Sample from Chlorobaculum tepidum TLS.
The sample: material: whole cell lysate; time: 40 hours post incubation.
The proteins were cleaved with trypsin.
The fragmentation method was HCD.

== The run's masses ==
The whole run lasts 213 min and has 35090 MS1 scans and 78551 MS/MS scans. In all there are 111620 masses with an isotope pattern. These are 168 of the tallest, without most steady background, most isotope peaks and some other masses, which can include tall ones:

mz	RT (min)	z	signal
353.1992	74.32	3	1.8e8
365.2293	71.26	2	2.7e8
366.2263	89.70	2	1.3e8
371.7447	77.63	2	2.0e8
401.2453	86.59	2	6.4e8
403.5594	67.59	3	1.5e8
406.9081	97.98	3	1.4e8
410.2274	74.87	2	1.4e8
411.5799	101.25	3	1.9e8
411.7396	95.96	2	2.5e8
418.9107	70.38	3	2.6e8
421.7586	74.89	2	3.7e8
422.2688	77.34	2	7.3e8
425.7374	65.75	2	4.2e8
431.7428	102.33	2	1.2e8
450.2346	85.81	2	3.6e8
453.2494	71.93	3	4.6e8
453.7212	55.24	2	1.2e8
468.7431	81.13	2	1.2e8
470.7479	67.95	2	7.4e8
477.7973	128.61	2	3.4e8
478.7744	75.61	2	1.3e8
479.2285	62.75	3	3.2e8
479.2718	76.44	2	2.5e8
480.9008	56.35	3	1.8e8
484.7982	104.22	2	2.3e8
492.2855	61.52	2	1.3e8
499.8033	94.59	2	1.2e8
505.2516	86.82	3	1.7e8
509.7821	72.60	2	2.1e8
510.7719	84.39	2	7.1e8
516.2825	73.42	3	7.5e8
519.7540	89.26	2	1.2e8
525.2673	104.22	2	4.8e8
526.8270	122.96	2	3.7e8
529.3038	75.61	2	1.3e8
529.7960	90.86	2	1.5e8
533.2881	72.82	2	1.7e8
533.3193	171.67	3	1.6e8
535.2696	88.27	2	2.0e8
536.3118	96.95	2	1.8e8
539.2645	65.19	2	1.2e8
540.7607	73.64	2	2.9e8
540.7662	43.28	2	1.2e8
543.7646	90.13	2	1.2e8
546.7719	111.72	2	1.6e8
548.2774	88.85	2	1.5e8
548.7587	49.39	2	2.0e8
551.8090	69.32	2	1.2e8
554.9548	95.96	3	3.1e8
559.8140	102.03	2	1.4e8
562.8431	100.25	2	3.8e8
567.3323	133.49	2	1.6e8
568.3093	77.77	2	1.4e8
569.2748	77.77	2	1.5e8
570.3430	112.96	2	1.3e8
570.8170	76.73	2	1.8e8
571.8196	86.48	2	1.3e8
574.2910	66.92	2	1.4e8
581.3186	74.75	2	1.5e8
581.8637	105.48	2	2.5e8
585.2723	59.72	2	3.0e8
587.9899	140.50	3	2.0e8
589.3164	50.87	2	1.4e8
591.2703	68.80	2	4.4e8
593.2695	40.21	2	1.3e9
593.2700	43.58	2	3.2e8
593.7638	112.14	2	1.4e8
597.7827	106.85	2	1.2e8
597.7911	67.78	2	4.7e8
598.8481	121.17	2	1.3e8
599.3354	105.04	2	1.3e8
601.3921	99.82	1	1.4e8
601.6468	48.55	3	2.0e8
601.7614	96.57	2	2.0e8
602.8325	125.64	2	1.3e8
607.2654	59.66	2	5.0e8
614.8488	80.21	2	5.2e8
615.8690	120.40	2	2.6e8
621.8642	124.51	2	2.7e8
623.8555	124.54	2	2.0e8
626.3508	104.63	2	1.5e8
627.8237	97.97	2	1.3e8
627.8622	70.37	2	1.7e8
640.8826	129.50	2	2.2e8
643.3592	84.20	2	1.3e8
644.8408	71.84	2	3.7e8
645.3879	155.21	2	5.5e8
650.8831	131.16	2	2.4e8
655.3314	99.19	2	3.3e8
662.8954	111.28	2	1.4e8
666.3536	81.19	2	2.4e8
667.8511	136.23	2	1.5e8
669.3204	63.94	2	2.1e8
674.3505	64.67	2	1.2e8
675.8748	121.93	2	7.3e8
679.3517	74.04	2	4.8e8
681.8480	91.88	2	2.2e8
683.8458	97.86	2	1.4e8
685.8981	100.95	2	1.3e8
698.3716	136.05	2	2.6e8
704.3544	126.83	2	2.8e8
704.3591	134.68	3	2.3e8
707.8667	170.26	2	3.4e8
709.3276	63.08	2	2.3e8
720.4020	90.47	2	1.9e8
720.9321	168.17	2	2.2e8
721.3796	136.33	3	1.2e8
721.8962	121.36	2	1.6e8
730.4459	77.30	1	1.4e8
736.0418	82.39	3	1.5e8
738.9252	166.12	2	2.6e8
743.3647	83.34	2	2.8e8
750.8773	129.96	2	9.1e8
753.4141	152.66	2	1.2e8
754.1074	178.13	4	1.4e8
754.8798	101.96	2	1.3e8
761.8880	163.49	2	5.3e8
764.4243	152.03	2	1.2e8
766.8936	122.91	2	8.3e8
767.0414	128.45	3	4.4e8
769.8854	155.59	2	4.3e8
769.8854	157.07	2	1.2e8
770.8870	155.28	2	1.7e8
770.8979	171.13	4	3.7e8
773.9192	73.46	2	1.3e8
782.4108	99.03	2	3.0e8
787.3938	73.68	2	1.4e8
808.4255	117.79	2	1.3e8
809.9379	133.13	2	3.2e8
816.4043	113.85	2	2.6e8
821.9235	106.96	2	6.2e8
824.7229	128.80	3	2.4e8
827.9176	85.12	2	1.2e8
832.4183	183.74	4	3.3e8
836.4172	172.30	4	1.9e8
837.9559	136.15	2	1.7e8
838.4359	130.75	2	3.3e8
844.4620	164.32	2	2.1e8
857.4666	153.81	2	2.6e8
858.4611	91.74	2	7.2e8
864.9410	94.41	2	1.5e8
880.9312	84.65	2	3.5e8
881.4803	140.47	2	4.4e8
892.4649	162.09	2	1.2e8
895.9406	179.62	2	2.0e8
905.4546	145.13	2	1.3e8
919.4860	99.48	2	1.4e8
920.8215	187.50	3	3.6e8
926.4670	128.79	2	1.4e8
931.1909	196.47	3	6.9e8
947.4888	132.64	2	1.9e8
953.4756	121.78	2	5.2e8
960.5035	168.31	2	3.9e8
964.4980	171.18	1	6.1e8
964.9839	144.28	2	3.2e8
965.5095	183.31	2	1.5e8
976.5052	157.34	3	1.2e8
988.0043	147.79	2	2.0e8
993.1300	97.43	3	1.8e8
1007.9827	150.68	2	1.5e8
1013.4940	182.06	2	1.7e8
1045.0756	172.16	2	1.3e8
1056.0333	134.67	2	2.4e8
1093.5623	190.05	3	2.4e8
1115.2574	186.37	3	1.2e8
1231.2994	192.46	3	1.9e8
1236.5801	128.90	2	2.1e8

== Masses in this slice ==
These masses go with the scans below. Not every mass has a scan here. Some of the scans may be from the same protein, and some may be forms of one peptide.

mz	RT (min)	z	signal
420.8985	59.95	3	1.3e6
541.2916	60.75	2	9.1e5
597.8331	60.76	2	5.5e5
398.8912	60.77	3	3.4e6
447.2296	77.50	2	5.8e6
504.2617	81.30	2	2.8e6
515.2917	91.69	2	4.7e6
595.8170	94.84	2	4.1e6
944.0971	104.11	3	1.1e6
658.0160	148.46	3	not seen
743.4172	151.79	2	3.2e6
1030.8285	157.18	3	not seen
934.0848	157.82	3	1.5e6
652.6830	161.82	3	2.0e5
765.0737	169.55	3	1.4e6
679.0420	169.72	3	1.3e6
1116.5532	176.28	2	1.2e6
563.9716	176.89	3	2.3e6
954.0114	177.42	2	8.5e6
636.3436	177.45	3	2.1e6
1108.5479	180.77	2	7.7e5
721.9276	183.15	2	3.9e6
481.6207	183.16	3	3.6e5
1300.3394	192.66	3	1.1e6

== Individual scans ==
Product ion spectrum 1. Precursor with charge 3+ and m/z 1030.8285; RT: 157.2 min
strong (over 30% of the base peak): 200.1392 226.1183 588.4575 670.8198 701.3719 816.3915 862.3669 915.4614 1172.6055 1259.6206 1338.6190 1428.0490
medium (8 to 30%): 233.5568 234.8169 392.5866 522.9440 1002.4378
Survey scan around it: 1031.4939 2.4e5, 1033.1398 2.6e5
Ions assigned: y7 (701.3719), y8 +D (816.3915), y9 +V (915.4614), y12 +GSI (1172.6055), y13 +S (1259.6206), a2 (200.1392)
Peptide call: NIFENHAAVM(+15.99)M(+15.99)LIDAESGSIVDANQAAAR (weak)
Source protein: histidine kinase (CT0531, Q8KF01), if the peptide is right

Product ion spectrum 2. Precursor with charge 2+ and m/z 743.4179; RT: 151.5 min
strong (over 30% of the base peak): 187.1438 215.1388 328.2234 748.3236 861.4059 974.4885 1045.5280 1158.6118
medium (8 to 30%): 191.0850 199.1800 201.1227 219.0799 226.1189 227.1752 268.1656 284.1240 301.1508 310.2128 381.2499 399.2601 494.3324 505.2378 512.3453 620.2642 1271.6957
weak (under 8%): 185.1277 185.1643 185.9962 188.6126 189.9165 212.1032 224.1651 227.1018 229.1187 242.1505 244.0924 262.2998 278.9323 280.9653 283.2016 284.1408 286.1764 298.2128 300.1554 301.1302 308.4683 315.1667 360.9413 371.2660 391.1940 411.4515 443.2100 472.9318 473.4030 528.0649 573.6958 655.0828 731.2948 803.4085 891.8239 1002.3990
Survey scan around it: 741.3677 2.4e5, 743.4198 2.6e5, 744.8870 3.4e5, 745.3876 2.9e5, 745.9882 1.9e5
Ions assigned: y3 +SER (391.1940), y4 +N (505.2378), y5 +D (620.2642), y6 +Q (748.3236), y7 +I (861.4059), y8 +I (974.4885), y9 +A (1045.5280), y10 +L (1158.6118), y11 +I (1271.6957), b2 +TL (215.1388), b3 +I (328.2234), b5 +LA (512.3453), y6-NH3 (731.2948), b3-H2O (310.2128), b5-H2O (494.3324), a2 (187.1438), LA internal (185.1277), LI-CO internal (199.1800), LI internal (227.1752), IQ internal (242.1505), QD internal (244.0924), ILA internal (298.2128)
Peptide call: TLILAIIQDNSER (very strong)
Source protein: histidine kinase (CT0531, Q8KF01)

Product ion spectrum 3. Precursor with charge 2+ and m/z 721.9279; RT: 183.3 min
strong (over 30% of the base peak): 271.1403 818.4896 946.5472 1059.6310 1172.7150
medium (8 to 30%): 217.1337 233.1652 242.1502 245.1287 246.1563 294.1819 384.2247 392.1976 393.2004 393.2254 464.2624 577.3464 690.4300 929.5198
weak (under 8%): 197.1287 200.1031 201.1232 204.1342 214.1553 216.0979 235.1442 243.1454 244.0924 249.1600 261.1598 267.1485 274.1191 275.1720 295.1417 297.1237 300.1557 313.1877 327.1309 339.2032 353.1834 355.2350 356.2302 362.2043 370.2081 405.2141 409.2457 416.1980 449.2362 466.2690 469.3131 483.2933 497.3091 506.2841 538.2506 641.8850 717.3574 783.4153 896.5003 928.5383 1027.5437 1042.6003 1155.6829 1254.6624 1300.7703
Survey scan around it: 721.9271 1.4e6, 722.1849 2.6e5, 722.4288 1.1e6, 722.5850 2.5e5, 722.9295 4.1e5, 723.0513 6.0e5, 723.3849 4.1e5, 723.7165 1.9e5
Ions assigned: y2 +AR (246.1563), y3 +F (393.2254), y4 +A (464.2624), y5 +L (577.3464), y6 +L (690.4300), y7 +Q (818.4896), y8 +Q (946.5472), y9 +I (1059.6310), y10 +L (1172.7150), y11 +Q (1300.7703), b3 +AAQ (271.1403), b4 +L (384.2247), b5 +I (497.3091), y8-NH3 (929.5198), y9-NH3 (1042.6003), y10-NH3 (1155.6829), a3 (243.1454), a4 (356.2302), a5 (469.3131), AQ internal (200.1031), QL-CO internal (214.1553), QL internal (242.1502), AQL internal (313.1877), QLI internal (355.2350), IQQ internal (370.2081), QLIQ internal (483.2933)
Peptide call: AAQLIQQLLAFAR (very strong)
Source protein: histidine kinase (CT0531, Q8KF01)

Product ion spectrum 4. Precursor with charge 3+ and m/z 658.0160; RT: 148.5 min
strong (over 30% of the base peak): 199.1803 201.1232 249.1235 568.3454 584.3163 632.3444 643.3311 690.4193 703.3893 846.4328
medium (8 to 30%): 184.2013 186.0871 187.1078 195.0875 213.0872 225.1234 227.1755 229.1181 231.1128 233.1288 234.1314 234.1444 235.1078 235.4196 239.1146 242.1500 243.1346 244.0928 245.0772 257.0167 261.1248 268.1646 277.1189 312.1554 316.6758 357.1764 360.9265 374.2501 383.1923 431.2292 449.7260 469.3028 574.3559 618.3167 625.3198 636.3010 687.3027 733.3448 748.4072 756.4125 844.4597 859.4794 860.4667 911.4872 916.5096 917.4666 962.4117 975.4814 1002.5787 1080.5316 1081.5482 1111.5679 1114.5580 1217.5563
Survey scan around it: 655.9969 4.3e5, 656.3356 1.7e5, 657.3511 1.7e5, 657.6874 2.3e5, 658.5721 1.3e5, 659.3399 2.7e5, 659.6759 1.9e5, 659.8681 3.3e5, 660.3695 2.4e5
Ions assigned: y5 (632.3444), y5^2 (316.6758), y8 +DEV (975.4814), b2 +IL (227.1755), b4 +EL (469.3028), b7 +DTA (756.4125), y5-CH4SO (568.3454), y8-CH4SO (911.4872), a2 (199.1803)
Peptide call: ILELDTALQDEVPM(+15.99)LQK (strong)
Source protein: histidine kinase (CT0531, Q8KF01)

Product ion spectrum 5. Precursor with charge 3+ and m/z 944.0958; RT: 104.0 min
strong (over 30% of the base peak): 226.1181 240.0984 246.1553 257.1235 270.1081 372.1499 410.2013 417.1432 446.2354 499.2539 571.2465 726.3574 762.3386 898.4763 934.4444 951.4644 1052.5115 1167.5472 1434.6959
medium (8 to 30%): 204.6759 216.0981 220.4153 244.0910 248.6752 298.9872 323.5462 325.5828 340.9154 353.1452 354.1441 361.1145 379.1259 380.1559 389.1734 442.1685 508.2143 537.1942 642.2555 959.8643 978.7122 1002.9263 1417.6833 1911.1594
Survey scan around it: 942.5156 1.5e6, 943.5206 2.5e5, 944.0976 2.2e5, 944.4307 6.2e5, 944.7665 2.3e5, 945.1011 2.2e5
Ions assigned: y6 (726.3574), y8 +PQ (951.4644), y9 +T (1052.5115), y10 +D (1167.5472), y13 +PAV (1434.6959), b2 +NE (244.0910), b3 +Q (372.1499), b5 +QA (571.2465), y8-NH3 (934.4444), y13-NH3 (1417.6833), b3-H2O (354.1441), a2 (216.0981), PDG internal (270.1081), PSPQ internal (410.2013), PDGM(+15.99) internal (417.1432), PQPDGM(+15.99) internal (642.2555)
Peptide call: NEQQAPSPQPDGM(+15.99)PAVDTPQGNNFFK (strong)
Source protein: histidine kinase (CT0531, Q8KF01)

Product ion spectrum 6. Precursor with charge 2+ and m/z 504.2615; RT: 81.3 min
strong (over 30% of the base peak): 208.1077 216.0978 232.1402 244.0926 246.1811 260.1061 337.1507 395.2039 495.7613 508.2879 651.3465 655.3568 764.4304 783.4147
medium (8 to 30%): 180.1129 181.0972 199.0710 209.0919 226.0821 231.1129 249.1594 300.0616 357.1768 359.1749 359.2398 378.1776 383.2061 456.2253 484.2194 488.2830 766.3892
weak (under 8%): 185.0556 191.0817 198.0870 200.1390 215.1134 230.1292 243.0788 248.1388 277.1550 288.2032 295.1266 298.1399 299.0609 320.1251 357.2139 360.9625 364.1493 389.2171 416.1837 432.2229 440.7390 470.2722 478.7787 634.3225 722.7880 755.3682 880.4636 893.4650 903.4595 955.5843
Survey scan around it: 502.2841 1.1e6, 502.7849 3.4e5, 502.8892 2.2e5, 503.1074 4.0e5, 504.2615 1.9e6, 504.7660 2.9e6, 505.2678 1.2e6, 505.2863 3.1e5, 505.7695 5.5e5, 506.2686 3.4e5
Ions assigned: y2 +IR (288.2032), y3 +A (359.2398), y4 +E (488.2830), y5 +Y (651.3465), y6 +L (764.4304), y7 +E (893.4650), b2 +NE (244.0926), b3 +L (357.1768), y4-H2O (470.2722), y5-NH3 (634.3225), b2-H2O (226.0821), a2 (216.0978), YEA internal (364.1493)
Peptide call: NELYEAIR (very strong)
Source protein: Isoprenyl transferase (uppS, Q8KFQ5)
Probable co-eluting peptide: QPQFLYGR, 2+, precursor 504.77. Ions: y2 (232.1402), y3 (395.2039), y4 (508.2879), y5 (655.3568), y6 (783.4147), y7 (880.4636)

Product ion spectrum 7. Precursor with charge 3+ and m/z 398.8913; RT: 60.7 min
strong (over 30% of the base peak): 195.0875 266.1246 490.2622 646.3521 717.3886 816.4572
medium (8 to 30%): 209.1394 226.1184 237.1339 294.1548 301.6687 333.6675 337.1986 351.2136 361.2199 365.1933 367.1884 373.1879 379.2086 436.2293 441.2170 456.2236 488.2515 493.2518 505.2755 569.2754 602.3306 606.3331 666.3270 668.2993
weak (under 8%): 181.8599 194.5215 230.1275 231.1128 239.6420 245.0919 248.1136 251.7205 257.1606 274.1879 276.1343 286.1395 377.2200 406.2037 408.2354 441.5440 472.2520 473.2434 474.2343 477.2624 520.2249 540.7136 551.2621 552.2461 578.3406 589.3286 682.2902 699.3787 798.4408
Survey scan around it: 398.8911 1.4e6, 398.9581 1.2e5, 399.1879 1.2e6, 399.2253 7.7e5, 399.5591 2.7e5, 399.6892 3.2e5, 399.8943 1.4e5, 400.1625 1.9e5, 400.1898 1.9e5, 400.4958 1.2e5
Ions assigned: y2 +VR (274.1879), y3 +S (361.2199), y4 +E (490.2622), y5 +V (589.3286), y6 +G (646.3521), y7 +A (717.3886), y8 +V (816.4572), y9^2 +H (477.2624), b4 (379.2086), b5^2 +V (239.6420), b7 +AG (606.3331), y2-NH3 (257.1606), y4-H2O (472.2520), y7-H2O (699.3787), y8-H2O (798.4408), a4 (351.2136), a7 (578.3406), AGH internal (266.1246), GVE internal (286.1395), GHV internal (294.1548), AGHV internal (365.1933)
Peptide call: IAGHVAGVESVR (very strong)
Source protein: Isoprenyl transferase (uppS, Q8KFQ5)

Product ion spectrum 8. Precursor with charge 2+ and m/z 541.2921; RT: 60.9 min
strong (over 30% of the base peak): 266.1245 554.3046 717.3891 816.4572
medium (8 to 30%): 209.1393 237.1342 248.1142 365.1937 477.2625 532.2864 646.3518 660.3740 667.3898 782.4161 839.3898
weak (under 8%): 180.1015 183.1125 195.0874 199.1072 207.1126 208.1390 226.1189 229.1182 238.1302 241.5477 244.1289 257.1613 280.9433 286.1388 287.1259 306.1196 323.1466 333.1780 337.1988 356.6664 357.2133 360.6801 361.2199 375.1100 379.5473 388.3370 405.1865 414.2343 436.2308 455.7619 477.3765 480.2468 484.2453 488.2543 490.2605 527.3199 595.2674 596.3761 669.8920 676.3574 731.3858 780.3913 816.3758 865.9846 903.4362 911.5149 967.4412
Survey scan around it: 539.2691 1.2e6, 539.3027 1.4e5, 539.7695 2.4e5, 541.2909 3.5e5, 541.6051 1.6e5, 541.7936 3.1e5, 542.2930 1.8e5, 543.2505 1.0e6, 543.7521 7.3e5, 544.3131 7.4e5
Against scan 7, the neutral mass is about 113.08 Da lighter. The two peak together, so the shorter may have broken off the longer in the ion source. Recurring here: scan 7's y3, y4, y6, y7, y8 and y9^2. Moved by the same mass: that scan's b4 to 266.1245 (b3 here).
Ions assigned: y3 +SVR (361.2199), y4 +E (490.2605), y6 +GV (646.3518), y7 +A (717.3891), y8 +V (816.4572), y9^2 +H (477.2625), b3 +AGH (266.1245), b4 +V (365.1937), b5 +A (436.2308), y2-NH3 (257.1613), b3-H2O (248.1142), a3 (238.1302), a4 (337.1988), p-H2O^2 (532.2864), GH internal (195.0874), HV-CO internal (209.1393), VE internal (229.1182), HV internal (237.1342), GVE internal (286.1388)
Peptide call: AGHVAGVESVR (very strong)
Source protein: Isoprenyl transferase (uppS, Q8KFQ5)

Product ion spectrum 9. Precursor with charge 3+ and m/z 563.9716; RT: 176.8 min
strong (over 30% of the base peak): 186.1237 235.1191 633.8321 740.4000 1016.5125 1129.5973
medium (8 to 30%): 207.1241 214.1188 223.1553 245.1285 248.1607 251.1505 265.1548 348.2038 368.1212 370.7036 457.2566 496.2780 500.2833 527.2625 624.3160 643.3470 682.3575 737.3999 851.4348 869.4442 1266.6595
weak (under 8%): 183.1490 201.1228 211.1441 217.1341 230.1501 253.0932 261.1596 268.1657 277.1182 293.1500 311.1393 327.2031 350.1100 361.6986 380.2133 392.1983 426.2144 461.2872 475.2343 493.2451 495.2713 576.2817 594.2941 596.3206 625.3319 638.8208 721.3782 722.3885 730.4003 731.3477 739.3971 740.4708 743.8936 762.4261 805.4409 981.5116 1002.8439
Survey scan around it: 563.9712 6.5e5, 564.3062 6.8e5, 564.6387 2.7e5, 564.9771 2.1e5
Ions assigned: y2 +TK (248.1607), y4 +FT (496.2780), y5 +F (643.3470), y6 +P (740.4000), y6^2 (370.7036), y7 +E (869.4442), y8 +F (1016.5125), y9 +I (1129.5973), y10 +H (1266.6595), y10^2 (633.8321), y11^2 +P (682.3575), b2 +NV (214.1188), b3 +L (327.2031), y2-H2O (230.1501), y5-H2O (625.3319), y6-H2O (722.3885), y6-H2O^2 (361.6986), y7-H2O (851.4348), a2 (186.1237), LP-CO internal (183.1490), PH-CO internal (207.1241), LP internal (211.1441), PF-CO internal (217.1341), HI-CO internal (223.1553), PH internal (235.1191), PF internal (245.1285), HI internal (251.1505), IF internal (261.1596), FE internal (277.1182), LPH internal (348.2038), PFF internal (392.1983), LPHI internal (461.2872), PFFT internal (493.2451), PHIF internal (495.2713), HIFE internal (527.2625), PFFTT internal (594.2941), PHIFE internal (624.3160)
Peptide call: NVLPHIFEPFFTTK (very strong)
Source protein: histidine kinase (CT0531, Q8KF01)

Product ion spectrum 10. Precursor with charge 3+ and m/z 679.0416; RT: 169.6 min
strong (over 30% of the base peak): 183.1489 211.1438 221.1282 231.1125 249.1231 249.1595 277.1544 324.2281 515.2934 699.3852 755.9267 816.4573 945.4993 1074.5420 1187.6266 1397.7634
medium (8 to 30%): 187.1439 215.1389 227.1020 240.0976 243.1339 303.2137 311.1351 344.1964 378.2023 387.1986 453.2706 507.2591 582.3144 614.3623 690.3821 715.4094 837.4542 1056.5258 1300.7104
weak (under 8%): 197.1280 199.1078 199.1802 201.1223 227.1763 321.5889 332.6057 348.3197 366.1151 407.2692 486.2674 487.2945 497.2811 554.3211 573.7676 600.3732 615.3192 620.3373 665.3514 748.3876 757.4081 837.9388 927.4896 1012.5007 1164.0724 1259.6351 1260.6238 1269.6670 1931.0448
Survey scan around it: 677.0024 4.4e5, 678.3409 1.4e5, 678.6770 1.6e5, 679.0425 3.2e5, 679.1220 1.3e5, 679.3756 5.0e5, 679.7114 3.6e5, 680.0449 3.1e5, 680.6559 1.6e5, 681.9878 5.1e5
Ions assigned: y2 +RK (303.2137), y4 +PD (515.2934), y5 +V (614.3623), y6 +T (715.4094), y7 +T (816.4573), y8 +E (945.4993), y9 +E (1074.5420), y10 +I (1187.6266), y11 +L (1300.7104), y12 +P (1397.7634), y12^2 (699.3852), y13^2 +L (755.9267), y14^2 +Y (837.4542), b2 +FT (249.1231), y4-H2O (497.2811), y8-H2O (927.4896), y9-H2O (1056.5258), y12-H2O^2 (690.3821), b2-H2O (231.1125), b3-H2O (344.1964), b4-H2O (507.2591), a2 (221.1282), LP-CO internal (183.1489), TI-CO internal (187.1439), VP internal (197.1280), LI-CO internal (199.1802), TV internal (201.1223), LP internal (211.1438), TI internal (215.1389), LI internal (227.1763), IE internal (243.1339), IY-CO internal (249.1595), IY internal (277.1544), LPL internal (324.2281), TIY internal (378.2023), PLIE internal (453.2706), IYLP internal (487.2945), PLIEE internal (582.3144)
Peptide call: FTIYLPLIEETTVPDRK (very strong)
Source protein: histidine kinase (CT0531, Q8KF01)

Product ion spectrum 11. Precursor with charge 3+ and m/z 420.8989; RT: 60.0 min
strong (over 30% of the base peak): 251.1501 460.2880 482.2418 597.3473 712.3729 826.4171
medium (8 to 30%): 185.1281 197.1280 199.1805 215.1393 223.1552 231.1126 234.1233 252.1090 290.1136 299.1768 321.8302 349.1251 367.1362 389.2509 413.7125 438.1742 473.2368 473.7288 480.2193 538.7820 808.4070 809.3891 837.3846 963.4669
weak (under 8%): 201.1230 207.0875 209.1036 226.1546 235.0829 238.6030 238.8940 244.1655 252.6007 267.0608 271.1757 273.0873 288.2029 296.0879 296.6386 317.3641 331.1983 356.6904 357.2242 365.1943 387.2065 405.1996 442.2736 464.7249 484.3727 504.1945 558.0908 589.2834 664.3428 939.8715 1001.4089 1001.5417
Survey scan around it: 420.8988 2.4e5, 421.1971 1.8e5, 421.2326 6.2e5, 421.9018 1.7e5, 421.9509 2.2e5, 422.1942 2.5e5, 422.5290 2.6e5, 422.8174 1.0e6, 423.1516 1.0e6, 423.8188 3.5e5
Ions assigned: y2 +LR (288.2029), y3 +T (389.2509), y4 +A (460.2880), y5 +H (597.3473), y5^2 (299.1768), y6 +D (712.3729), y6^2 (356.6904), y7 +N (826.4171), y7^2 (413.7125), y8 +H (963.4669), y8^2 (482.2418), y8^3 (321.8302), y9^2 +I (538.7820), b2 +AI (185.1281), b6 (664.3428), y2-NH3 (271.1757), y4-H2O (442.2736), y7-H2O (808.4070), y7-NH3 (809.3891), y7-NH3^2 (405.1996), y8-H2O^2 (473.2368), y8-NH3^2 (473.7288), TL-H2O internal (197.1280), HA internal (209.1036), TL internal (215.1393), IH-CO internal (223.1552), IH internal (251.1501), HN internal (252.1090), IHN internal (365.1943), HND internal (367.1362), NDHA internal (438.1742), IHND internal (480.2193), HNDH internal (504.1945)
Peptide call: AIIHNDHATLR (very strong)
Source protein: histidine kinase (CT0531, Q8KF01)

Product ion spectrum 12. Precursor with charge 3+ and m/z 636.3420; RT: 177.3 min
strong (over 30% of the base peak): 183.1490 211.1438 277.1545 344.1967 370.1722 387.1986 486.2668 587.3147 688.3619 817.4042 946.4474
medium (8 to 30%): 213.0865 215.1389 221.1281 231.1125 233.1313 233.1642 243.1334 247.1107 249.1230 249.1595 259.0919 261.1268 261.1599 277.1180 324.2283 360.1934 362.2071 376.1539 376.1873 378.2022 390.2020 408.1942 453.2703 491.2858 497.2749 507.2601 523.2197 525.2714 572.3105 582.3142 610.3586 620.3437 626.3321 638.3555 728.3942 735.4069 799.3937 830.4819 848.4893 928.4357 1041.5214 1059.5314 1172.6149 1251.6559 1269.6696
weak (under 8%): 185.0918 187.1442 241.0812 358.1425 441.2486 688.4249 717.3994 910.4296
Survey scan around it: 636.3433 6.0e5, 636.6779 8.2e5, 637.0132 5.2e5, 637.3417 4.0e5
Compared with scan 10, this peptide measures about 128.10 Da lighter. The peaks in common include scan 10's b2. Moved by the same mass: scan 10's y4 to 387.1986 (y3 here), y5 to 486.2668 (y4 here), y6 to 587.3147 (y5 here), y7 to 688.3619 (y6 here), y8 to 817.4042 (y7 here).
Ions assigned: y3 +PDR (387.1986), y4 +V (486.2668), y5 +T (587.3147), y6 +T (688.3619), y7 +E (817.4042), y8 +E (946.4474), y9 +I (1059.5314), y10 +L (1172.6149), y11 +P (1269.6696), b2 +FT (249.1230), b3 +I (362.2071), b4 +Y (525.2714), b5 +L (638.3555), b6 +P (735.4069), b7 +L (848.4893), y3-NH3 (370.1722), y7-H2O (799.3937), y8-H2O (928.4357), y9-H2O (1041.5214), y11-H2O (1251.6559), y11-H2O^2 (626.3321), b2-H2O (231.1125), b3-H2O (344.1967), b4-H2O (507.2601), b5-H2O (620.3437), b6-H2O (717.3994), b7-H2O (830.4819), a2 (221.1281), a4 (497.2749), a5 (610.3586), LP-CO internal (183.1490), PD-CO internal (185.0918), TI-CO internal (187.1442), LP internal (211.1438), PD internal (213.0865), TI internal (215.1389), EE-H2O internal (241.0812), IE internal (243.1334), IY-CO internal (249.1595), EE internal (259.0919), IY internal (277.1545), LPL internal (324.2283), TIY-H2O internal (360.1934), TIY internal (378.2022), PLIE internal (453.2703), TIYL internal (491.2858), PLIEE internal (582.3142)
Peptide call: FTIYLPLIEETTVPDR (very strong)
Source protein: histidine kinase (CT0531, Q8KF01)

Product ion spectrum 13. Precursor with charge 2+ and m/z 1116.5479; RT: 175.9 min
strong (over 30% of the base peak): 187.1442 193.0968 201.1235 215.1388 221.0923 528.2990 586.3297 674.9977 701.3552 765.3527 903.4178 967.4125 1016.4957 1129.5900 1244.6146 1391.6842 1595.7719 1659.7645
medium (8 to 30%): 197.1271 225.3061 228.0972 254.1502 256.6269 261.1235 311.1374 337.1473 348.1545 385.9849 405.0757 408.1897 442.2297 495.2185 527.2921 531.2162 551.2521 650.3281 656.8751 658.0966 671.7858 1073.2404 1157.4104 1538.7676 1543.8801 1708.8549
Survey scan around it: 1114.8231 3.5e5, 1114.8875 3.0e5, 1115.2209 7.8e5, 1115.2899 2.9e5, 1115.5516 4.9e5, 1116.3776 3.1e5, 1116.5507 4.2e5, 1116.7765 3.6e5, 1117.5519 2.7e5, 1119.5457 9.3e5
Ions assigned: y5 (650.3281), y6 +D (765.3527), y8 +SD (967.4125), y14 (1659.7645), b2 +LT (215.1388), y5-CH4SO (586.3297), y6-CH4SO (701.3552), y8-CH4SO (903.4178), y9-CH4SO (1016.4957), y10-CH4SO (1129.5900), y11-CH4SO (1244.6146), y12-CH4SO (1391.6842), y14-CH4SO (1595.7719), y15-CH4SO (1708.8549), b2-H2O (197.1271), b3-H2O (254.1502), b5-H2O (442.2297), a2 (187.1442)
Peptide call: LTGSTLGFFDLISDDQSIM(+15.99)R (strong)
Source protein: histidine kinase (CT0531, Q8KF01)

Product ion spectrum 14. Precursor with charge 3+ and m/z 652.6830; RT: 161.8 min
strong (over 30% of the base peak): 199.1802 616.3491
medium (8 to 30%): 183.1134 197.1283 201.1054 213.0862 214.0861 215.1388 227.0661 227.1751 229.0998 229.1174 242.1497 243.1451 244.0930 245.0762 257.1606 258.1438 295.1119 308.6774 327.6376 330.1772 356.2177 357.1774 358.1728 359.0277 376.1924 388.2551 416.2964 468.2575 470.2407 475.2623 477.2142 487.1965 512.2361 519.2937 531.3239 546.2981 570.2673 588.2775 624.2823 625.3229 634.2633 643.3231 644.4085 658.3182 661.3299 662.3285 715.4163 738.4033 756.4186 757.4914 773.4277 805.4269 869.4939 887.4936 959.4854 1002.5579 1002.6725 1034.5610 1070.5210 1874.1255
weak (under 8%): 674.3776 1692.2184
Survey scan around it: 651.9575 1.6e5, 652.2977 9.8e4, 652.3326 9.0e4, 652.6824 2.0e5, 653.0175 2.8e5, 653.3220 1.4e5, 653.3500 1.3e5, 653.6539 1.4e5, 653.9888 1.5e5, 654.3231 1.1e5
Compared with scan 4, the neutral mass is about 16.00 Da lighter. Shared peaks include scan 4's b2 and b7. Shifted by that mass, divided by the ion's charge: that scan's y5 to 616.3491, y5^2 to 308.6774, y8 to 959.4854.
Ions assigned: y3 +LQK (388.2551), y4 +M (519.2937), y5 +P (616.3491), y5^2 (308.6774), y6 +V (715.4163), y8 +DE (959.4854), b2 +IL (227.1751), b3 +E (356.2177), b7 (756.4186), b8 +L (869.4939), y2-H2O (257.1606), y2-NH3 (258.1438), y9-NH3 (1070.5210), b7-H2O (738.4033), a2 (199.1802), LQD internal (357.1774), PMLQ internal (470.2407)
Peptide call: ILELDTALQDEVPMLQK (very strong)
Source protein: histidine kinase (CT0531, Q8KF01)

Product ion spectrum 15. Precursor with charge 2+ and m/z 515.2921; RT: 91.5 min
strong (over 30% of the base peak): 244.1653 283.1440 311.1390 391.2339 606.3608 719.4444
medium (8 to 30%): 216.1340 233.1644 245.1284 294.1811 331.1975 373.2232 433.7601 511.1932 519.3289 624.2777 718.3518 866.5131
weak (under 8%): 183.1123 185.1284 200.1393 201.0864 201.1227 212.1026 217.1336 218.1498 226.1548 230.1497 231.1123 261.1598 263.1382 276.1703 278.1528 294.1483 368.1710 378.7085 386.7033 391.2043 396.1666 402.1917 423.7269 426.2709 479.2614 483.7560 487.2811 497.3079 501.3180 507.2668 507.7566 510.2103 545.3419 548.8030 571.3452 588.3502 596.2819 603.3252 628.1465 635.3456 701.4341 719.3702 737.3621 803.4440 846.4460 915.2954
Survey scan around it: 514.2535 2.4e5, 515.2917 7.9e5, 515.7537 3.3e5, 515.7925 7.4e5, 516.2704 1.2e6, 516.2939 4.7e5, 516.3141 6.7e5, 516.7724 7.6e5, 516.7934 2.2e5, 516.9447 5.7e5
Ions assigned: y2 +FK (294.1811), y3 +P (391.2339), y4 +K (519.3289), y5 +S (606.3608), y6 +I (719.4444), y7 +F (866.5131), y7^2 (433.7601), b2 +YF (311.1390), y2-H2O (276.1703), y3-H2O (373.2232), y4-H2O (501.3180), y5-H2O (588.3502), y6-H2O (701.4341), b6-NH3 (719.3702), a2 (283.1440), IS-H2O internal (183.1123), IS internal (201.1227), SK internal (216.1340), PF-CO internal (217.1336), KP internal (226.1548), FI-CO internal (233.1644), PF internal (245.1284), FI internal (261.1598), ISKP internal (426.2709)
Peptide call: YFISKPFK (very strong)
Source protein: histidine kinase (CT0531, Q8KF01)

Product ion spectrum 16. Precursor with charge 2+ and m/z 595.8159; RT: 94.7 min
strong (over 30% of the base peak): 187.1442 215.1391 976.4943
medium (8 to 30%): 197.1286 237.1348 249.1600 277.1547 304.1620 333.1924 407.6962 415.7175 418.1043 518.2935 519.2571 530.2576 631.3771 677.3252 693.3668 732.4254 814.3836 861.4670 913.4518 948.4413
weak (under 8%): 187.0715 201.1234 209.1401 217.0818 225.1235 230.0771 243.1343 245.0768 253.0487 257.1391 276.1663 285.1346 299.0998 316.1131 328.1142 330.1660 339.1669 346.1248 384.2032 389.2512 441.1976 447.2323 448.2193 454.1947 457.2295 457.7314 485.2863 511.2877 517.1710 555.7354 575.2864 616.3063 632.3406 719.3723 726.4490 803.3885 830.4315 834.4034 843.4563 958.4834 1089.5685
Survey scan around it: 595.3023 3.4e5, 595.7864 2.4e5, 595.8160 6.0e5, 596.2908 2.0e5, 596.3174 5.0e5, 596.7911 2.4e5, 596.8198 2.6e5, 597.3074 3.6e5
Ions assigned: y2 +TR (276.1663), y3 +L (389.2512), y4 +E (518.2935), y5 +I (631.3771), y6 +T (732.4254), y7 +E (861.4670), y8 +D (976.4943), y9 +L (1089.5685), b2 +TL (215.1391), b3 +D (330.1660), y7-H2O (843.4563), y8-H2O (958.4834), b2-H2O (197.1286), b4-H2O (441.1976), a2 (187.1442), DE-CO internal (217.0818), IE-H2O internal (225.1235), IE internal (243.1343), DE internal (245.0768), DET-H2O internal (328.1142), DET internal (346.1248)
Peptide call: TLDETIELTR (very strong)
Source protein: Isoprenyl transferase (uppS, Q8KFQ5)
Probable co-eluting peptide: YIVHFPEER, 2+, precursor 595.30. Ions: b2 (277.1547), y2 (304.1620), y4 (530.2576), y5 (677.3252), y6 (814.3836), y7 (913.4518)

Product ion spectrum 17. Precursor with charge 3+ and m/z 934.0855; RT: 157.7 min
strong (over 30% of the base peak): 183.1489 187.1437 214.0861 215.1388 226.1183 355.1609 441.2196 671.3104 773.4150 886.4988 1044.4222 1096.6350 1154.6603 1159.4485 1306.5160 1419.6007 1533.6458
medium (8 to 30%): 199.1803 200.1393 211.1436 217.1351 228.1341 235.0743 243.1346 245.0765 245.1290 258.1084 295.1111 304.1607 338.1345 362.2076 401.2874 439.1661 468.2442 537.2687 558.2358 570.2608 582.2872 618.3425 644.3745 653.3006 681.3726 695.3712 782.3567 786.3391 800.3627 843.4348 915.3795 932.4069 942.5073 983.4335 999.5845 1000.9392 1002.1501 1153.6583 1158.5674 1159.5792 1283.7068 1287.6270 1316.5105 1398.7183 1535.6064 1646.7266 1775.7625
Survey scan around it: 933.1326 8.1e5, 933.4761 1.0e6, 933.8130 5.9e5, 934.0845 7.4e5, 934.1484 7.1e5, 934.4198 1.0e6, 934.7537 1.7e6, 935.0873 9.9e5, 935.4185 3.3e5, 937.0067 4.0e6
Ions assigned: y2 +ER (304.1607), y3 +H (441.2196), y4 +E (570.2608), y5 +T (671.3104), y6 +D (786.3391), y7 +E (915.3795), y8 +E (1044.4222), y9 +D (1159.4485), y10 +F (1306.5160), y11 +L (1419.6007), y12 +N (1533.6458), y13 +I (1646.7266), y14 +E (1775.7625), y16^2 +PQ (1000.9392), b2 +TI (215.1388), b3 +F (362.2076), b6 +M(+15.99)SG (653.3006), b7 +F (800.3627), b7-H2O (782.3567), a2 (187.1437), IN-CO internal (200.1393), FP-CO internal (217.1351), PQ internal (226.1183), IN internal (228.1341), M(+15.99)S internal (235.0743), EI internal (243.1346), DE internal (245.0765), FP internal (245.1290), QE internal (258.1084), FM(+15.99) internal (295.1111), PQE internal (355.1609), FM(+15.99)SG internal (439.1661), PQEI internal (468.2442), PQEIN internal (582.2872), PQEINL internal (695.3712)
Peptide call: TIFM(+15.99)SGFPQEINLFDEEDTEHER (very strong)
Source protein: histidine kinase (CT0531, Q8KF01)
Probable co-eluting peptide: LIGATSHYVTDELDEGPIIEQDIIR, 3+, precursor 933.15. Ions: y3 (401.2874), y5 (644.3745), y6 (773.4150), b8 (843.4348), y7 (886.4988), b9 (942.5073), y8 (999.5845), y9 (1096.6350), y10 (1153.6583), b12 (1287.6270)

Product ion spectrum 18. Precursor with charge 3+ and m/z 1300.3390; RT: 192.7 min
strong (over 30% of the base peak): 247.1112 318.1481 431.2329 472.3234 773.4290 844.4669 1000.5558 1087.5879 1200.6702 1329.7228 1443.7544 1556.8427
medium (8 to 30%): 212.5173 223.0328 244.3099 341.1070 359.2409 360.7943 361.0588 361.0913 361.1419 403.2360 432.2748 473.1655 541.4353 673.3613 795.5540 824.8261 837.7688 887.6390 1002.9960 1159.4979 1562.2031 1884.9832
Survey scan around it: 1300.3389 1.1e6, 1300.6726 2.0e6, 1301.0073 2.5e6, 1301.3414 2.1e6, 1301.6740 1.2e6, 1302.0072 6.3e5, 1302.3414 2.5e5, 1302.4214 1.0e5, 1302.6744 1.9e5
Ions assigned: y3 +IAR (359.2409), y4 +I (472.3234), y6 +WD (773.4290), y7 +A (844.4669), y9 +GV (1000.5558), y10 +S (1087.5879), y11 +L (1200.6702), y12 +E (1329.7228), y13 +N (1443.7544), y14 +L (1556.8427), b2 +VM(+15.99) (247.1112), b3 +A (318.1481), b4 +I (431.2329), b6 +LE (673.3613), a4 (403.2360), DQND internal (473.1655)
Peptide call: VM(+15.99)AILEVGNKPANYDQNDIQLLNELSGVAWDIIAR (strong)
Source protein: histidine kinase (CT0531, Q8KF01)

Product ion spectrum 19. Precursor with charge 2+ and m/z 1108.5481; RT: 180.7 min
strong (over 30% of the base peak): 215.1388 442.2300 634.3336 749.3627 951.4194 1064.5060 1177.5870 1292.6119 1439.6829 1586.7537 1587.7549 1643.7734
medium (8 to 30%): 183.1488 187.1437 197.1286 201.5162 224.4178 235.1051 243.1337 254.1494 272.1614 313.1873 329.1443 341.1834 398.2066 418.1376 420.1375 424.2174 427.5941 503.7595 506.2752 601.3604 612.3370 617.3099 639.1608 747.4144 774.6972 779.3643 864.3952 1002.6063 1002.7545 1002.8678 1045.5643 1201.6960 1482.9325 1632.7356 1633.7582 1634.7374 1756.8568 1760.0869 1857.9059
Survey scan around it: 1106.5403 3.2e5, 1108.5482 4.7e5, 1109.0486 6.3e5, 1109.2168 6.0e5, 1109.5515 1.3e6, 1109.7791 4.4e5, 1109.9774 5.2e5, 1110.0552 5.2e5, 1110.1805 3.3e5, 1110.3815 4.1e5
Relative to scan 13, this peptide measures about 16.00 Da lighter. Shared peaks include that scan's b2. Shifted by that mass: scan 13's y5 to 634.3336, y6 to 749.3627, y8 to 951.4194, y14 to 1643.7734.
Ions assigned: y4 (506.2752), y5 +Q (634.3336), y6 +D (749.3627), y7 +D (864.3952), y8 +S (951.4194), y9 +I (1064.5060), y10 +L (1177.5870), y11 +D (1292.6119), y12 +F (1439.6829), y13 +F (1586.7537), y14 +G (1643.7734), y15 +L (1756.8568), y16 +T (1857.9059), b2 +LT (215.1388), b3 +G (272.1614), y5-NH3 (617.3099), b2-H2O (197.1286), b3-H2O (254.1494), b4-H2O (341.1834), b5-H2O (442.2300), b7-H2O (612.3370), a2 (187.1437), y13 isotope (1587.7549)
Peptide call: LTGSTLGFFDLISDDQSIMR (very strong)
Source protein: histidine kinase (CT0531, Q8KF01)

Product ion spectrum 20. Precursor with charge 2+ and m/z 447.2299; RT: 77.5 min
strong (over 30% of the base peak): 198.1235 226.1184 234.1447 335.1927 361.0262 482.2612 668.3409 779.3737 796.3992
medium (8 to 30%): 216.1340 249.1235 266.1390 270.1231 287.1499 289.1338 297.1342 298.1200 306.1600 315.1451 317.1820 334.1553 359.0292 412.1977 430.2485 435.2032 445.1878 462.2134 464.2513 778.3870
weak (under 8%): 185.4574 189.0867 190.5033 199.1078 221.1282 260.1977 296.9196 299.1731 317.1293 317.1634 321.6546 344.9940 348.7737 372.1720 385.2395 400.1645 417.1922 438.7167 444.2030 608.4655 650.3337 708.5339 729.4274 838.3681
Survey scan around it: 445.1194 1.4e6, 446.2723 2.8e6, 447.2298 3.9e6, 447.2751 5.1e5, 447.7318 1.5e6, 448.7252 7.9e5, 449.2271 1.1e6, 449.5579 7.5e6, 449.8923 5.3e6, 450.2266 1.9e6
Ions assigned: y2 +SK (234.1447), y3 +T (335.1927), y4 +F (482.2612), y5 +W (668.3409), y6 +Q (796.3992), b2 +PQ (226.1184), b3 +W (412.1977), y2-H2O (216.1340), y3-H2O (317.1820), y4-H2O (464.2513), y5-H2O (650.3337), y6-H2O (778.3870), y6-NH3 (779.3737), a2 (198.1235), p-NH3^2 (438.7167), TS internal (189.0867), FT-CO internal (221.1282), FT internal (249.1235), QW-CO internal (287.1499), WF-CO internal (306.1600), QW internal (315.1451), WF internal (334.1553), WFT-H2O internal (417.1922), WFT internal (435.2032), QWF internal (462.2134)
Peptide call: PQWFTSK (very strong)
Source protein: Isoprenyl transferase (uppS, Q8KFQ5)

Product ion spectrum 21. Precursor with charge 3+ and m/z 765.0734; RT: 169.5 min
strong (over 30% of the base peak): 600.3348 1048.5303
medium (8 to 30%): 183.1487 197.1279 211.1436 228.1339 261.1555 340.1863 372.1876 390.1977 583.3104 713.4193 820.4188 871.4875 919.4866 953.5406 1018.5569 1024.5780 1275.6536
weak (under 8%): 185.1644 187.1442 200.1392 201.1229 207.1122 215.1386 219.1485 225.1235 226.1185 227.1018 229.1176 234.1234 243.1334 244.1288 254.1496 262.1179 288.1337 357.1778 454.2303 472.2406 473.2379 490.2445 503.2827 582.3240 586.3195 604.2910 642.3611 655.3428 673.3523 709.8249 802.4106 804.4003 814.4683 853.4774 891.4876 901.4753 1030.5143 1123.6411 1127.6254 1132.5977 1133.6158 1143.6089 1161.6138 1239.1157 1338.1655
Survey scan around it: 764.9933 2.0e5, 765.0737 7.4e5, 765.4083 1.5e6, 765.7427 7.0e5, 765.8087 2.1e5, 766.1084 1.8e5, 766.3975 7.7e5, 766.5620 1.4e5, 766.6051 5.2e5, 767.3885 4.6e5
Ions assigned: y2 +NK (261.1555), y3 +E (390.1977), y4 +L (503.2827), y5 +P (600.3348), y6 +I (713.4193), y7 +T (814.4683), y8 +G (871.4875), y9 +F (1018.5569), y10 +N (1132.5977), b2 +KA (200.1392), b4 +DG (372.1876), b5 +T (473.2379), b6 +L (586.3195), b7 +S (673.3523), b8 +F (820.4188), b9 +V (919.4866), b10 +E (1048.5303), b11 +L (1161.6138), b12 +N (1275.6536), y2-NH3 (244.1288), y5-H2O (582.3240), y5-NH3 (583.3104), y8-H2O (853.4774), b7-H2O (655.3428), b8-H2O (802.4106), b9-H2O (901.4753), b10-H2O (1030.5143), b11-H2O (1143.6089), a9 (891.4876), a11 (1133.6158), IP-CO internal (183.1487), TL-CO internal (187.1442), TL-H2O internal (197.1279), LS internal (201.1229), IP internal (211.1436), TL internal (215.1386), EL-H2O internal (225.1235), LN internal (228.1339), VE internal (229.1176), NF-CO internal (234.1234), EL internal (243.1334), NF internal (262.1179), PLE internal (340.1863), ELN internal (357.1778), PLEN internal (454.2303)
Peptide call: KADGTLSFVELNFGTIPLENK (very strong)
Source protein: histidine kinase (CT0531, Q8KF01)

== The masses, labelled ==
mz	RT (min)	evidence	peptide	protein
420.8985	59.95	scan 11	AIIHNDHATLR	histidine kinase (Q8KF01)
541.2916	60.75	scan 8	AGHVAGVESVR	uppS
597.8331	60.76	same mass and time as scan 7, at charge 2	IAGHVAGVESVR	uppS
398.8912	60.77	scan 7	IAGHVAGVESVR	uppS
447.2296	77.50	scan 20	PQWFTSK	uppS
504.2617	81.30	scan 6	NELYEAIR	uppS
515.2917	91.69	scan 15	YFISKPFK	histidine kinase (Q8KF01)
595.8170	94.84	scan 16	TLDETIELTR	uppS
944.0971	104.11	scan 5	NEQQAPSPQPDGM(+15.99)PAVDTPQGNNFFK	histidine kinase (Q8KF01)
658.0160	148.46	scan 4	ILELDTALQDEVPM(+15.99)LQK	histidine kinase (Q8KF01)
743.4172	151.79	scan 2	TLILAIIQDNSER	histidine kinase (Q8KF01)
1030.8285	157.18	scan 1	NIFENHAAVM(+15.99)M(+15.99)LIDAESGSIVDANQAAAR (uncertain)	histidine kinase (Q8KF01), if the peptide is right
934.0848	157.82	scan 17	TIFM(+15.99)SGFPQEINLFDEEDTEHER	histidine kinase (Q8KF01)
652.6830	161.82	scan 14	ILELDTALQDEVPMLQK	histidine kinase (Q8KF01)
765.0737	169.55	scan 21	KADGTLSFVELNFGTIPLENK	histidine kinase (Q8KF01)
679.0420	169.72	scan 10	FTIYLPLIEETTVPDRK	histidine kinase (Q8KF01)
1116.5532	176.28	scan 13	LTGSTLGFFDLISDDQSIM(+15.99)R	histidine kinase (Q8KF01)
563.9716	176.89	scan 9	NVLPHIFEPFFTTK	histidine kinase (Q8KF01)
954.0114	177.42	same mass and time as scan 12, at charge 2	FTIYLPLIEETTVPDR	histidine kinase (Q8KF01)
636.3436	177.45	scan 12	FTIYLPLIEETTVPDR	histidine kinase (Q8KF01)
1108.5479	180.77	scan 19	LTGSTLGFFDLISDDQSIMR	histidine kinase (Q8KF01)
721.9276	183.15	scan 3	AAQLIQQLLAFAR	histidine kinase (Q8KF01)
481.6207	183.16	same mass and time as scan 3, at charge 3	AAQLIQQLLAFAR	histidine kinase (Q8KF01)
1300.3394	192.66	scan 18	VM(+15.99)AILEVGNKPANYDQNDIQLLNELSGVAWDIIAR	histidine kinase (Q8KF01)

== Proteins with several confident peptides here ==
- Scans 2, 3, 4, 5, 9, 10, 11, 12, 13, 14, 15, 17, 18, 19 and 21: 13 peptides of histidine kinase (CT0531, Q8KF01). These scans cover residues 10-35, 110-143, 179-198, 233-243, 269-303, 375-387, 395-411, 499-512, 548-564 and 653-683 of its 710 residues. Scan 1 may belong here too.
- Scans 6, 7, 8, 16 and 20: 5 peptides of Isoprenyl transferase (uppS, Q8KFQ5). These scans cover residues 2-8, 49-60, 132-141 and 236-243 of its 265 residues.